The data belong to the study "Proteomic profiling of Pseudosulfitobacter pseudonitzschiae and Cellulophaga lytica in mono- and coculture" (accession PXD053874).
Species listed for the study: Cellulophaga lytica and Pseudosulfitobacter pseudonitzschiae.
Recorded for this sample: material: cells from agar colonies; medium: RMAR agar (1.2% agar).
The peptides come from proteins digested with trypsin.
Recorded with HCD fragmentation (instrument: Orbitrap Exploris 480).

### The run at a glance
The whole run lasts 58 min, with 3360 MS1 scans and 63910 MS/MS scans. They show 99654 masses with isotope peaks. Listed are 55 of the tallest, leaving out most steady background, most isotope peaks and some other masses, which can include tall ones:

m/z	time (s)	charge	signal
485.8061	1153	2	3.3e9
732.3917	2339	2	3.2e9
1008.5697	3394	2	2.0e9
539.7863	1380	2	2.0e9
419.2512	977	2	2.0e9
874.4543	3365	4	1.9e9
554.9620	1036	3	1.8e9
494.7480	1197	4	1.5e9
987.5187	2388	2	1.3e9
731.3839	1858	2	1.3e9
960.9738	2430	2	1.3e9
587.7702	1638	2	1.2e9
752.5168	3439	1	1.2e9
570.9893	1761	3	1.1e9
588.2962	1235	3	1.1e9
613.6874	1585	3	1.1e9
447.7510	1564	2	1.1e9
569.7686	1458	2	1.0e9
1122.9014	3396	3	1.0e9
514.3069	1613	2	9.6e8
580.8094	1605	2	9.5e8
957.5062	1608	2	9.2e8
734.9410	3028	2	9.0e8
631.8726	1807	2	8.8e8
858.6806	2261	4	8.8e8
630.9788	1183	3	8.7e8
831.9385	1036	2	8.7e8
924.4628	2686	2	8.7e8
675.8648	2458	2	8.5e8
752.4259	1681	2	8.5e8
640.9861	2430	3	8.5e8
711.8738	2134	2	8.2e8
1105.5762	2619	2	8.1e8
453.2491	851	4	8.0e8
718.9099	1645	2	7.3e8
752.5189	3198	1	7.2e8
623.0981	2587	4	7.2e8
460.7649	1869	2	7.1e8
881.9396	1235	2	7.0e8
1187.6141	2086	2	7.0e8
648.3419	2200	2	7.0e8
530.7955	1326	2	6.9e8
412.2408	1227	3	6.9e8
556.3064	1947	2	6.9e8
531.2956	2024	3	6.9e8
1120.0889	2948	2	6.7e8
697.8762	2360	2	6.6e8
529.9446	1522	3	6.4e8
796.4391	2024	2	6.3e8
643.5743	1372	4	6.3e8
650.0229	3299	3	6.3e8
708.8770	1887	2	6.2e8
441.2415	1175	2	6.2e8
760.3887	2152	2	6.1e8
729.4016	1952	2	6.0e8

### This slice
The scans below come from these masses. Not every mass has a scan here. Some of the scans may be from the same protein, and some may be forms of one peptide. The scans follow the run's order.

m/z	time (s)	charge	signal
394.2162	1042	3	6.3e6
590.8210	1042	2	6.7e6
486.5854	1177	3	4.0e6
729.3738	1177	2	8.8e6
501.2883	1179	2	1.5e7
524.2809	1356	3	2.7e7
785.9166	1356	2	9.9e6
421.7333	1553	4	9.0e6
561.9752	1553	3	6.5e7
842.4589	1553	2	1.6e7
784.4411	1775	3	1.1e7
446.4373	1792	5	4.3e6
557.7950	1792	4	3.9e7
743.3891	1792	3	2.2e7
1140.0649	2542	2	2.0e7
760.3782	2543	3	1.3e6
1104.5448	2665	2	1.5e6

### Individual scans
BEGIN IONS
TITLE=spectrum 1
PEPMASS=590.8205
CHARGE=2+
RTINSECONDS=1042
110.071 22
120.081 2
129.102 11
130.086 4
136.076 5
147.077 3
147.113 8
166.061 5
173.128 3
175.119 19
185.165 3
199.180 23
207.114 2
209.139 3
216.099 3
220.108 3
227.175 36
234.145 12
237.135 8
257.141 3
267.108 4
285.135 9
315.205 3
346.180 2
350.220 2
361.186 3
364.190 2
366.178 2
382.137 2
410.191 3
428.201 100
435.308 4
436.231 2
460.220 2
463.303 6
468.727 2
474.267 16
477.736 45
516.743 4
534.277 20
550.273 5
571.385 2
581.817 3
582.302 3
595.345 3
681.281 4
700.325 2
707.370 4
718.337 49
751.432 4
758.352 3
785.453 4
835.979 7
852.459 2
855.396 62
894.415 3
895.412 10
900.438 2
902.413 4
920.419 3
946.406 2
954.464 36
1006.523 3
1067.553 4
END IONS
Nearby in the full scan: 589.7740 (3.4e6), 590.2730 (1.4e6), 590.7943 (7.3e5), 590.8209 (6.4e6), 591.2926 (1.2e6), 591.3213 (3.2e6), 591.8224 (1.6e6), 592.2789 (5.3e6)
Fragment assignments:
y1	175.119
y3	361.186
y4	474.267
y6	718.337
y7	855.396
y7 2+	428.201
y8	954.464
y8 2+	477.736
y9	1067.553
y9 2+	534.277
b2	227.175
b4	463.303
b6	707.370
b9	1006.523
y6-H2O	700.325
y8-H2O 2+	468.727
a2	199.180
a4	435.308
prec-H2O 2+	581.817
prec-NH3 2+	582.302
internal VH-CO	209.139
internal VH	237.135
internal HE	267.108
internal LVH	350.220
internal VHE	366.178
internal HED	382.137
imm. H	110.071
Leading candidate: ILVHEDIADR
Reliability: confident
From: Aldehyde Dehydrogenase (Celly_1449, F0RIE5)

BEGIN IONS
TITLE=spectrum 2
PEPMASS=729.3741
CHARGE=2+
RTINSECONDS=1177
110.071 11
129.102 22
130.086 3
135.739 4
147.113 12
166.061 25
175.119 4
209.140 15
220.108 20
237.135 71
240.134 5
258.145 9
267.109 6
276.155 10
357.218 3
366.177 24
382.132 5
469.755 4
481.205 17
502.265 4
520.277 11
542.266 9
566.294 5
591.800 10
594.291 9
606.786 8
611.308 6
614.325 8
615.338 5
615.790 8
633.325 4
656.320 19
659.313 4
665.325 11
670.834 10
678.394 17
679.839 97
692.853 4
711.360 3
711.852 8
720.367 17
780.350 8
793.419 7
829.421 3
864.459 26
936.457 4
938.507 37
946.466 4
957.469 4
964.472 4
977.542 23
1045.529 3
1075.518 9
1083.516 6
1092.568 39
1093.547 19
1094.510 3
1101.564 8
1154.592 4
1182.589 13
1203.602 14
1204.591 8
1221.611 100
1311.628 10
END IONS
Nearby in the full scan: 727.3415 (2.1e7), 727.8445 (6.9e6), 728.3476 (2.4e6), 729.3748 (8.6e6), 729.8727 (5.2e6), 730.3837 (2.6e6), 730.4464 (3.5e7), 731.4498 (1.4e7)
Fragment assignments:
y1	147.113
y2	276.155
y5	678.394
y6	793.419
y7	864.459
y8	977.542
y9	1092.568
y10	1221.611
y10 2+	611.308
y11 2+	679.839
b2	237.135
b3	366.177
b4	481.205
b5	594.291
b6	665.325
b7	780.350
b8	936.457
b9	1083.516
b9 2+	542.266
b10	1182.589
b10 2+	591.800
b11	1311.628
b11 2+	656.320
y1-H2O	129.102
y1-NH3	130.086
y2-H2O	258.145
y10-H2O	1203.602
y10-NH3	1204.591
y11-H2O 2+	670.834
a2	209.140
a5	566.294
a10	1154.592
prec-H2O 2+	720.367
internal HE	267.109
imm. H	110.071
Leading candidate: VHEDIADRFVEK
Reliability: confident
From: Aldehyde Dehydrogenase (Celly_1449, F0RIE5)

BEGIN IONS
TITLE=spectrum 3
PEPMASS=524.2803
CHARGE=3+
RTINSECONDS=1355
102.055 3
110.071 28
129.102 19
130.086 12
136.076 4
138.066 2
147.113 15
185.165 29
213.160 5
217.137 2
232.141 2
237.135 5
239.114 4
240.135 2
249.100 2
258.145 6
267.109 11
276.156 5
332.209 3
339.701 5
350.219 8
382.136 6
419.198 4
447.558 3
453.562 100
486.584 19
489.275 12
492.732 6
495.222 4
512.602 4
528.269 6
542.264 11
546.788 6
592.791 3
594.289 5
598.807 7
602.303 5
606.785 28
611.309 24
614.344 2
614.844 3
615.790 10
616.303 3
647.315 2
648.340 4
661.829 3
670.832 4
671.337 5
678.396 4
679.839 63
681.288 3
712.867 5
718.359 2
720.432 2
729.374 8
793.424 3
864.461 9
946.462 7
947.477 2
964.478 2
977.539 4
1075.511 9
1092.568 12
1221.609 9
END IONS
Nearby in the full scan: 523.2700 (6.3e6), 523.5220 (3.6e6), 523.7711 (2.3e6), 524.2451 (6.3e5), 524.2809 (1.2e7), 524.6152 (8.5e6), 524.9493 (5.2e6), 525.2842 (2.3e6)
Compared with scan 2, the neutral mass is about 113.09 Da heavier. Shared peaks include scan 2's y5, y6, y7, y8, y9, y10, y10 2+ and y11 2+. Shifted by that mass, divided by the ion's charge: scan 2's b2 to 350.219 (b3 here), b4 to 594.289 (b5 here), b9 2+ to 598.807 (b10 2+ here), b10 2+ to 648.340 (b11 2+ here), b11 2+ to 712.867 (b12 2+ here).
Fragment assignments:
y1	147.113
y2	276.156
y5	678.396
y5 2+	339.701
y6	793.424
y7	864.461
y8	977.539
y8 2+	489.275
y9	1092.568
y9 2+	546.788
y10	1221.609
y10 2+	611.309
y11 2+	679.839
y11 3+	453.562
y12 2+	729.374
y12 3+	486.584
b2	213.160
b3	350.219
b4 2+	240.135
b5	594.289
b10 2+	598.807
b11 2+	648.340
b12 2+	712.867
y1-H2O	129.102
y1-NH3	130.086
y2-H2O	258.145
y10-H2O 2+	602.303
y11-H2O 2+	670.832
b3-H2O	332.209
a2	185.165
internal VH	237.135
internal HE-CO	239.114
internal HE-H2O	249.100
internal HE	267.109
internal HED	382.136
internal HEDI	495.222
imm. E	102.055
imm. H	110.071
y11-H2O 2+ 13C	671.337
Leading candidate: LVHEDIADRFVEK
Reliability: confident
From: Aldehyde Dehydrogenase (Celly_1449, F0RIE5)

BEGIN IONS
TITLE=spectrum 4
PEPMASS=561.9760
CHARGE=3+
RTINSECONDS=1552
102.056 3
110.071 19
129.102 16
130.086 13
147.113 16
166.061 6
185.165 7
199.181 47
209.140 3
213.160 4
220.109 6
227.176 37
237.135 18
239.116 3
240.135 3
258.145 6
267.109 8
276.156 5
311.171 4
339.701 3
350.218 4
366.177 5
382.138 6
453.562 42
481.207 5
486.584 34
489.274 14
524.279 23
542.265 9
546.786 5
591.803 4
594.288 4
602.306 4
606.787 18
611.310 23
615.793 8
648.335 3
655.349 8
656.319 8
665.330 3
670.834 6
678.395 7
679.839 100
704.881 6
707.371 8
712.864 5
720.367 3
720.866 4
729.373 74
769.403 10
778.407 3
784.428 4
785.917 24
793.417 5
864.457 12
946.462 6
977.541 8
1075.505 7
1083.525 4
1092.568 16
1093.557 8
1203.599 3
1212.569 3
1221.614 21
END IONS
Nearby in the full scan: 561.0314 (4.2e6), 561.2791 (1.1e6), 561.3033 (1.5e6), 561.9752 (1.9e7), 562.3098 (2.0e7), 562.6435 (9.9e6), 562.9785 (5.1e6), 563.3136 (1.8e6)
Relative to scan 3, this peptide measures about 113.09 Da heavier. Recurring here: scan 3's y9, y9 2+, y10, y10 2+, y11 2+, y11 3+, y12 2+ and y12 3+. Moved by the same mass, divided by the ion's charge: that scan's b5 to 707.371 (b6 here), b10 2+ to 655.349 (b11 2+ here), b11 2+ to 704.881 (b12 2+ here), b12 2+ to 769.403 (b13 2+ here).
Fragment assignments:
y1	147.113
y2	276.156
y5	678.395
y5 2+	339.701
y6	793.417
y7	864.457
y8	977.541
y8 2+	489.274
y9	1092.568
y9 2+	546.786
y10	1221.614
y10 2+	611.310
y11 2+	679.839
y11 3+	453.562
y12 2+	729.373
y12 3+	486.584
y13 2+	785.917
y13 3+	524.279
b2	227.176
b6	707.371
b11 2+	655.349
b12 2+	704.881
b13 2+	769.403
y1-H2O	129.102
y1-NH3	130.086
y2-H2O	258.145
y10-H2O	1203.599
y10-H2O 2+	602.306
y11-H2O 2+	670.834
y12-H2O 2+	720.367
y12-NH3 2+	720.866
a2	199.181
internal LV-CO	185.165
internal VH-CO	209.140
internal LV	213.160
internal VH	237.135
internal HE-CO	239.116
internal HE	267.109
internal LVH	350.218
internal VHE	366.177
internal HED	382.138
internal VHED	481.207
imm. E	102.056
imm. H	110.071
Leading candidate: ILVHEDIADRFVEK
Reliability: confident
From: Aldehyde Dehydrogenase (Celly_1449, F0RIE5)

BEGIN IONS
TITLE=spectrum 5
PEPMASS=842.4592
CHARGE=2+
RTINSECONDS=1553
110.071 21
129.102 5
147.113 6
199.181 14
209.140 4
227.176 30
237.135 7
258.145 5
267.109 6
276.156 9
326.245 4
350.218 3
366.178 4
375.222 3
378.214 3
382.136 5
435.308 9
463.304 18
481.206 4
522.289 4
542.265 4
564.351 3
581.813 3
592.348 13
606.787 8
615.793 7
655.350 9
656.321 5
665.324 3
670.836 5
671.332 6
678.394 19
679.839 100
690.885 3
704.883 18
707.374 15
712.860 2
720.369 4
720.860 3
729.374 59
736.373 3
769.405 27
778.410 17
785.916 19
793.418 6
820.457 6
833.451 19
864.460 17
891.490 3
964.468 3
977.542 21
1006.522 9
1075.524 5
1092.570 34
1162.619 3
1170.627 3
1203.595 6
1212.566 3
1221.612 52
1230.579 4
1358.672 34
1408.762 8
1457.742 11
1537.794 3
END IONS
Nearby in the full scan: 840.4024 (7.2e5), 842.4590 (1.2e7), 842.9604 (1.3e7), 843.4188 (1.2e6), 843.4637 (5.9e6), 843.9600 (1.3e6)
The same neutral mass as scan 4, at another charge and at about the same time. The peaks in common include that scan's y6, y7, y8, y9, y10, y11 2+, y12 2+ and y13 2+.
Fragment assignments:
y1	147.113
y2	276.156
y3	375.222
y4	522.289
y5	678.394
y6	793.418
y7	864.460
y8	977.542
y9	1092.570
y10	1221.612
y11	1358.672
y11 2+	679.839
y12	1457.742
y12 2+	729.374
y13 2+	785.916
b2	227.176
b3	326.245
b4	463.304
b5	592.348
b6	707.374
b7	820.457
b8	891.490
b9	1006.522
b10	1162.619
b10 2+	581.813
b11 2+	655.350
b12	1408.762
b12 2+	704.883
b13	1537.794
b13 2+	769.405
y1-H2O	129.102
y2-H2O	258.145
y10-H2O	1203.595
y11-H2O 2+	670.836
y11-NH3 2+	671.332
y12-H2O 2+	720.369
y12-NH3 2+	720.860
a2	199.181
a4	435.308
a5	564.351
prec-H2O 2+	833.451
internal VH-CO	209.140
internal VH	237.135
internal HE	267.109
internal LVH	350.218
internal VHE	366.178
internal HED	382.136
internal VHED	481.206
imm. H	110.071
Leading candidate: ILVHEDIADRFVEK
Reliability: confident
From: Aldehyde Dehydrogenase (Celly_1449, F0RIE5)

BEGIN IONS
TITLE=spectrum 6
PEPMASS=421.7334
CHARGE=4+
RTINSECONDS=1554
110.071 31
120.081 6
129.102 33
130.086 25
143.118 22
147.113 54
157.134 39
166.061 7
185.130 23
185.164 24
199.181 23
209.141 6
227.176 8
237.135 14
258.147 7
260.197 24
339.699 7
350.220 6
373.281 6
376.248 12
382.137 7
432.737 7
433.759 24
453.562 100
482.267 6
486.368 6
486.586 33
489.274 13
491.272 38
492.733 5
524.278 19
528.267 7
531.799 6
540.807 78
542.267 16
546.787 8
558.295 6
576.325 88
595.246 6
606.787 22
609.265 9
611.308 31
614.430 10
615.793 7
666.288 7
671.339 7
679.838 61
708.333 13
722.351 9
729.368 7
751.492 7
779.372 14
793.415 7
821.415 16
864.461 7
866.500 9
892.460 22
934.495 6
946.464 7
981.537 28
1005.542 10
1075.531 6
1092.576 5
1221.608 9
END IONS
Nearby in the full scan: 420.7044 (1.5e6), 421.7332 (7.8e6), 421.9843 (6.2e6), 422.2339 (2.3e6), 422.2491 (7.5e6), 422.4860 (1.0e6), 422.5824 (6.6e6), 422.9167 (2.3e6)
The same neutral mass as scan 5, in a different charge state and at about the same time. Recurring here: scan 5's b2, y1, y6, y7, y9, y10, y11 2+ and y12 2+.
Fragment assignments:
y1	147.113
y5 2+	339.699
y6	793.415
y7	864.461
y7 2+	432.737
y8 2+	489.274
y9	1092.576
y9 2+	546.787
y10	1221.608
y10 2+	611.308
y11 2+	679.838
y11 3+	453.562
y12 2+	729.368
y12 3+	486.586
y13 3+	524.278
b2	227.176
y1-H2O	129.102
y1-NH3	130.086
y2-H2O	258.147
y9-NH3	1075.531
a2	199.181
internal IA-CO	157.134
internal IA	185.130
internal VH-CO	209.141
internal VH	237.135
internal LVH	350.220
internal HED	382.137
imm. H	110.071
imm. F	120.081
Leading candidate: ILVHEDIADRFVEK
Reliability: confident
From: Aldehyde Dehydrogenase (Celly_1449, F0RIE5)

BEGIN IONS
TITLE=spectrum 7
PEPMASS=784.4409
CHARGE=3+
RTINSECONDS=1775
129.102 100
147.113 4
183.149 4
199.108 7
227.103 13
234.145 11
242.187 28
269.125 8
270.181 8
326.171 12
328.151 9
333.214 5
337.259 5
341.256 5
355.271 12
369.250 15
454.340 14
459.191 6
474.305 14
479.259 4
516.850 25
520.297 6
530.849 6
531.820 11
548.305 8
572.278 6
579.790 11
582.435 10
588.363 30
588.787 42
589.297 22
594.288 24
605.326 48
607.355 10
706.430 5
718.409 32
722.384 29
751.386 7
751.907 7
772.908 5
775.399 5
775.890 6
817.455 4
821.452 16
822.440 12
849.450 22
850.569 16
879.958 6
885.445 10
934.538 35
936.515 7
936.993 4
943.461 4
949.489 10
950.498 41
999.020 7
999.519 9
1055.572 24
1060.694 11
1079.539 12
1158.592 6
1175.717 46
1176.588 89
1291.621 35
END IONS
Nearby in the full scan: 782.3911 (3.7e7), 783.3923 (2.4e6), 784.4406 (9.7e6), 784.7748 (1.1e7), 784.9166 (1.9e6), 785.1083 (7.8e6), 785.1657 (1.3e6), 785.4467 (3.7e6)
Fragment assignments:
y1	147.113
y2	234.145
y3	333.214
y5	548.305
y6	605.326
y7	718.409
y8	849.450
y9	950.498
y10	1079.539
y11	1176.588
y12	1291.621
y14 2+	751.386
y17 2+	885.445
y18 2+	949.489
y19 2+	999.020
y20 2+	1055.572
b2	242.187
b3	355.271
b4	454.340
b5	582.435
b9 2+	474.305
b10	1060.694
b10 2+	530.849
b11	1175.717
b11 2+	588.363
b15 2+	817.455
y1-H2O	129.102
y11-H2O	1158.592
y11-H2O 2+	579.790
b3-H2O	337.259
internal PE-CO	199.108
internal PE	227.103
internal PGN	269.125
internal PLD	326.171
internal PET	328.151
internal KLV	341.256
internal PETM	459.191
internal PGNPL	479.259
internal PETMI	572.278
internal PGNPLD	594.288
y19 2+ 13C	999.519
Leading candidate: LKLVKPGNPLDPETMIGSQVSK
Reliability: confident
From: Aldehyde Dehydrogenase (Celly_1449, F0RIE5)

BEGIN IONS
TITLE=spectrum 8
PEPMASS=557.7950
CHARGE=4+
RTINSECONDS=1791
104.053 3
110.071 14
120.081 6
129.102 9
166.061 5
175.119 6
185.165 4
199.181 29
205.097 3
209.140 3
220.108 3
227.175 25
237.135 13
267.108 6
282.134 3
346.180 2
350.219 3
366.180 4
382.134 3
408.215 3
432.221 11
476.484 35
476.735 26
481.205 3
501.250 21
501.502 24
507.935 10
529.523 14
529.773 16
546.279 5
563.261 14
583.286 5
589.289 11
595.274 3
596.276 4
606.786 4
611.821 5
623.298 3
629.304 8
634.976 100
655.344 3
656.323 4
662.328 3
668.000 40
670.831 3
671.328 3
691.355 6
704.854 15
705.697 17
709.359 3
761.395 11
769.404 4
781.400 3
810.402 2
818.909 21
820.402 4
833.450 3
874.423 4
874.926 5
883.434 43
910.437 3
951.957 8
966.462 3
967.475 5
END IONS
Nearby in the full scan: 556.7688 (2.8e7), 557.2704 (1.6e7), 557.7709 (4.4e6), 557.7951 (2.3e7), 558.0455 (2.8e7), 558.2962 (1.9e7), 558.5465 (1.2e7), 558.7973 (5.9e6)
Compared with scan 4, the neutral mass is about 544.24 Da heavier. Shared peaks include that scan's b2, b11 2+ and b13 2+. Shifted by that mass, divided by the ion's charge: scan 4's y1 to 691.355 (y5 here), y2 to 820.402 (y6 here), y5 2+ to 611.821 (y9 2+ here), y8 2+ to 761.395 (y12 2+ here), y9 2+ to 818.909 (y13 2+ here).
Fragment assignments:
y1	175.119
y3	432.221
y4	563.261
y4 2+	282.134
y5	691.355
y5 2+	346.180
y6	820.402
y9 2+	611.821
y9 3+	408.215
y11 2+	704.854
y12 2+	761.395
y12 3+	507.935
y13 2+	818.909
y13 3+	546.279
y14 2+	883.434
y14 3+	589.289
y15 2+	951.957
y15 3+	634.976
y15 4+	476.484
y16 3+	668.000
y16 4+	501.250
y17 3+	705.697
y17 4+	529.523
b2	227.175
b11 2+	655.344
b13 2+	769.404
b14 2+	833.450
y13-NH3 2+	810.402
y14-H2O 2+	874.423
y14-NH3 2+	874.926
a2	199.181
internal VH-CO	209.140
internal VH	237.135
internal HE	267.108
internal LVH	350.219
internal VHE	366.180
internal HED	382.134
internal VHED	481.205
imm. M	104.053
imm. H	110.071
imm. F	120.081
y15 4+ 13C	476.735
y16 4+ 13C	501.502
y17 4+ 13C	529.773
Leading candidate: ILVHEDIADRFVEKMQER
Reliability: confident
From: Aldehyde Dehydrogenase (Celly_1449, F0RIE5)

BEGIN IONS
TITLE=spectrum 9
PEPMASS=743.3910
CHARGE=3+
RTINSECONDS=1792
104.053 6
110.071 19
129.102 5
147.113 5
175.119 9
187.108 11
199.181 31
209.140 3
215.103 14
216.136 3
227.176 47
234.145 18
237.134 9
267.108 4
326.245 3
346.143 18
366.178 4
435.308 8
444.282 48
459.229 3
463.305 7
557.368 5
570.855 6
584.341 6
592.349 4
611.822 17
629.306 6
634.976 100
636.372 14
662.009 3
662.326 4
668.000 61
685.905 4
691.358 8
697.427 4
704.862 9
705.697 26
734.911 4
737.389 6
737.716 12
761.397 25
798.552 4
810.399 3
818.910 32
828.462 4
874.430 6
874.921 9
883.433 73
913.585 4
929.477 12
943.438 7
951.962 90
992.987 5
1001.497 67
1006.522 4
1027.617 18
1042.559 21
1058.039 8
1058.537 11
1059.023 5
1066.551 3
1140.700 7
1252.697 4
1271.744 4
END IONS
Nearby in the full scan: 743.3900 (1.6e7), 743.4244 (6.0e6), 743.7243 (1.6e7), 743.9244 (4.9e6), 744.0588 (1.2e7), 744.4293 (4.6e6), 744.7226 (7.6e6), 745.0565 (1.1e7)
Same neutral mass as scan 8, in a different charge state and at about the same time. The peaks in common include scan 8's y11 2+, y12 2+, y13 2+, y14 2+, y15 2+, y15 3+, y16 3+ and y17 3+.
Fragment assignments:
y1	175.119
y5	691.358
y9 2+	611.822
y11 2+	704.862
y12 2+	761.397
y13 2+	818.910
y14 2+	883.433
y15 2+	951.962
y15 3+	634.976
y16 2+	1001.497
y16 3+	668.000
y17 2+	1058.039
y17 3+	705.697
b2	227.176
b3	326.245
b4	463.305
b5	592.349
b9	1006.522
y13-NH3 2+	810.399
y14-H2O 2+	874.430
y14-NH3 2+	874.921
y16-NH3 2+	992.987
a2	199.181
a4	435.308
prec-H2O 3+	737.389
prec-NH3 3+	737.716
internal VH-CO	209.140
internal VH	237.134
internal HE	267.108
internal VHE	366.178
imm. M	104.053
imm. H	110.071
y17 2+ 13C	1058.537
Leading candidate: ILVHEDIADRFVEKMQER
Reliability: confident
From: Aldehyde Dehydrogenase (Celly_1449, F0RIE5)
Likely also present: DVMINDKLIPISK (2+, m/z 743.42): y1 147.113, b2 215.103, y2 234.145, b3 346.143, y4 444.282, b4 459.229, y5 557.368, y7 798.552, b8 929.477, y9 1027.617, b9 1042.559, y10 1140.700, b11 1252.697, y11 1271.744

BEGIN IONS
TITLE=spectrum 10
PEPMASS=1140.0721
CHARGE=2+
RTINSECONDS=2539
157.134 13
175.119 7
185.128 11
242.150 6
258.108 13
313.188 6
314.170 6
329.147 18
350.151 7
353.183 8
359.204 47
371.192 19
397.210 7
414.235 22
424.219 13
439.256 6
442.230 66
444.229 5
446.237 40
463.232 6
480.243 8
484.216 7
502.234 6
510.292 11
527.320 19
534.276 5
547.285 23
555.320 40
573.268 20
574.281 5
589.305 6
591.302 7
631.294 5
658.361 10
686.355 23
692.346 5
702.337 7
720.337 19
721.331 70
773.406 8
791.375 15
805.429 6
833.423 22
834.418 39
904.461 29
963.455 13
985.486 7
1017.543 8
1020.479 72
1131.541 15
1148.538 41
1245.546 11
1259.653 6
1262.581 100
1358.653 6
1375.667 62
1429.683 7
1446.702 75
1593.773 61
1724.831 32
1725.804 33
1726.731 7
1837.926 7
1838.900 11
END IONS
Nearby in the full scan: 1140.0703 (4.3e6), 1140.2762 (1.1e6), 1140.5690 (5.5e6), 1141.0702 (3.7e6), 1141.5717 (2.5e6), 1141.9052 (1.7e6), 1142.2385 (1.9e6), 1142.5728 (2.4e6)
Fragment assignments:
y1	175.119
y3	359.204
y4	446.237
y5	547.285
y6	721.331
y7	834.418
y8	963.455
y9	1020.479
y10	1148.538
y11	1262.581
y12	1375.667
y13	1446.702
y14	1593.773
b2	185.128
b3	314.170
b4	371.192
b5	442.230
b6	555.320
b7	686.355
b8	833.423
b9	904.461
b10	1017.543
b12	1259.653
y11-NH3	1245.546
y13-NH3	1429.683
b4-H2O	353.183
b5-H2O	424.219
a2	157.134
a5	414.235
a6	527.320
a7	658.361
a8	805.429
prec-NH3 2+	1131.541
internal GAL	242.150
internal EGA	258.108
Leading candidate: AIEGALMFALNQGEIC[+71.0371]TSPSR
Reliability: probable
From: Aldehyde Dehydrogenase (Celly_1449, F0RIE5)

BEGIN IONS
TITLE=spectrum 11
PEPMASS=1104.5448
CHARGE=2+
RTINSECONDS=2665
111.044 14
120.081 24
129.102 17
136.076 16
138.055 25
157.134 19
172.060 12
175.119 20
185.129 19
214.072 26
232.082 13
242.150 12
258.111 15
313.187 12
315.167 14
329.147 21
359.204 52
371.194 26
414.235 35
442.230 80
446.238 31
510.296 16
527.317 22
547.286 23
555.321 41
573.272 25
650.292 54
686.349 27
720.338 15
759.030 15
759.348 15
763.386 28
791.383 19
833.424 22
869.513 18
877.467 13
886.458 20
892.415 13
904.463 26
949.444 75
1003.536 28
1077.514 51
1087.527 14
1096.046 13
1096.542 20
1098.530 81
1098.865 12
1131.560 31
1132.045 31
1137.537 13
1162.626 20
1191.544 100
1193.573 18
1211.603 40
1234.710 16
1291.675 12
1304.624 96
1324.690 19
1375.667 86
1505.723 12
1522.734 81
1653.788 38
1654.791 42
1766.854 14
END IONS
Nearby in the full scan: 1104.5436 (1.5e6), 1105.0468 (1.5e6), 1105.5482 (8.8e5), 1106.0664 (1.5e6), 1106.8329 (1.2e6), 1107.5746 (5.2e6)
Relative to scan 10, this peptide measures about 71.05 Da lighter. Recurring here: scan 10's b6, b7, b8, b9, y1, y3, y4 and y5. Moved by the same mass: scan 10's y8 to 892.415, y9 to 949.444, y11 to 1191.544, y12 to 1304.624, y13 to 1375.667.
Fragment assignments:
y1	175.119
y3	359.204
y4	446.238
y5	547.286
y6	650.292
y7	763.386
y8	892.415
y9	949.444
y10	1077.514
y11	1191.544
y12	1304.624
y13	1375.667
y14	1522.734
y15	1653.788
y16	1766.854
b2	185.129
b4	371.194
b5	442.230
b6	555.321
b7	686.349
b8	833.424
b9	904.463
y14-NH3	1505.723
b9-H2O	886.458
a2	157.134
a5	414.235
a6	527.317
prec-NH3 2+	1096.046
internal GAL	242.150
internal EGA	258.111
imm. F	120.081
prec-NH3 2+ 13C	1096.542
y15 13C	1654.791
Leading candidate: AIEGALMFALNQGEICTSPSR
Reliability: probable
From: Aldehyde Dehydrogenase (Celly_1449, F0RIE5)

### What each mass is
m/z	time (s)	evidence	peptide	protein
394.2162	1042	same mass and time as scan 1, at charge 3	ILVHEDIADR	Aldehyde Dehydrogenase (F0RIE5)
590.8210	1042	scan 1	ILVHEDIADR	Aldehyde Dehydrogenase (F0RIE5)
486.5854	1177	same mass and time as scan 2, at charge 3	VHEDIADRFVEK	Aldehyde Dehydrogenase (F0RIE5)
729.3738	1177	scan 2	VHEDIADRFVEK	Aldehyde Dehydrogenase (F0RIE5)
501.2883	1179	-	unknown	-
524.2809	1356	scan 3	LVHEDIADRFVEK	Aldehyde Dehydrogenase (F0RIE5)
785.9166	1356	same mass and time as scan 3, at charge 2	LVHEDIADRFVEK	Aldehyde Dehydrogenase (F0RIE5)
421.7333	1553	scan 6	ILVHEDIADRFVEK	Aldehyde Dehydrogenase (F0RIE5)
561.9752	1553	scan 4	ILVHEDIADRFVEK	Aldehyde Dehydrogenase (F0RIE5)
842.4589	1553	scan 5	ILVHEDIADRFVEK	Aldehyde Dehydrogenase (F0RIE5)
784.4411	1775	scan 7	LKLVKPGNPLDPETMIGSQVSK	Aldehyde Dehydrogenase (F0RIE5)
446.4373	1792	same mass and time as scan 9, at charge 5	ILVHEDIADRFVEKMQER	Aldehyde Dehydrogenase (F0RIE5)
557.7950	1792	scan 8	ILVHEDIADRFVEKMQER	Aldehyde Dehydrogenase (F0RIE5)
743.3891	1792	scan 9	ILVHEDIADRFVEKMQER	Aldehyde Dehydrogenase (F0RIE5)
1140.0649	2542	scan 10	AIEGALMFALNQGEIC[+71.0371]TSPSR	Aldehyde Dehydrogenase (F0RIE5)
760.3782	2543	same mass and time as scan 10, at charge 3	AIEGALMFALNQGEIC[+71.0371]TSPSR	Aldehyde Dehydrogenase (F0RIE5)
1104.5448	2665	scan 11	AIEGALMFALNQGEICTSPSR	Aldehyde Dehydrogenase (F0RIE5)

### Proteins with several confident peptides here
- Scans 1, 2, 3, 4, 5, 6, 7, 8, 9, 10 and 11: 7 peptides of Aldehyde Dehydrogenase (Celly_1449, F0RIE5). These scans cover residues 280-340 of its 500 residues.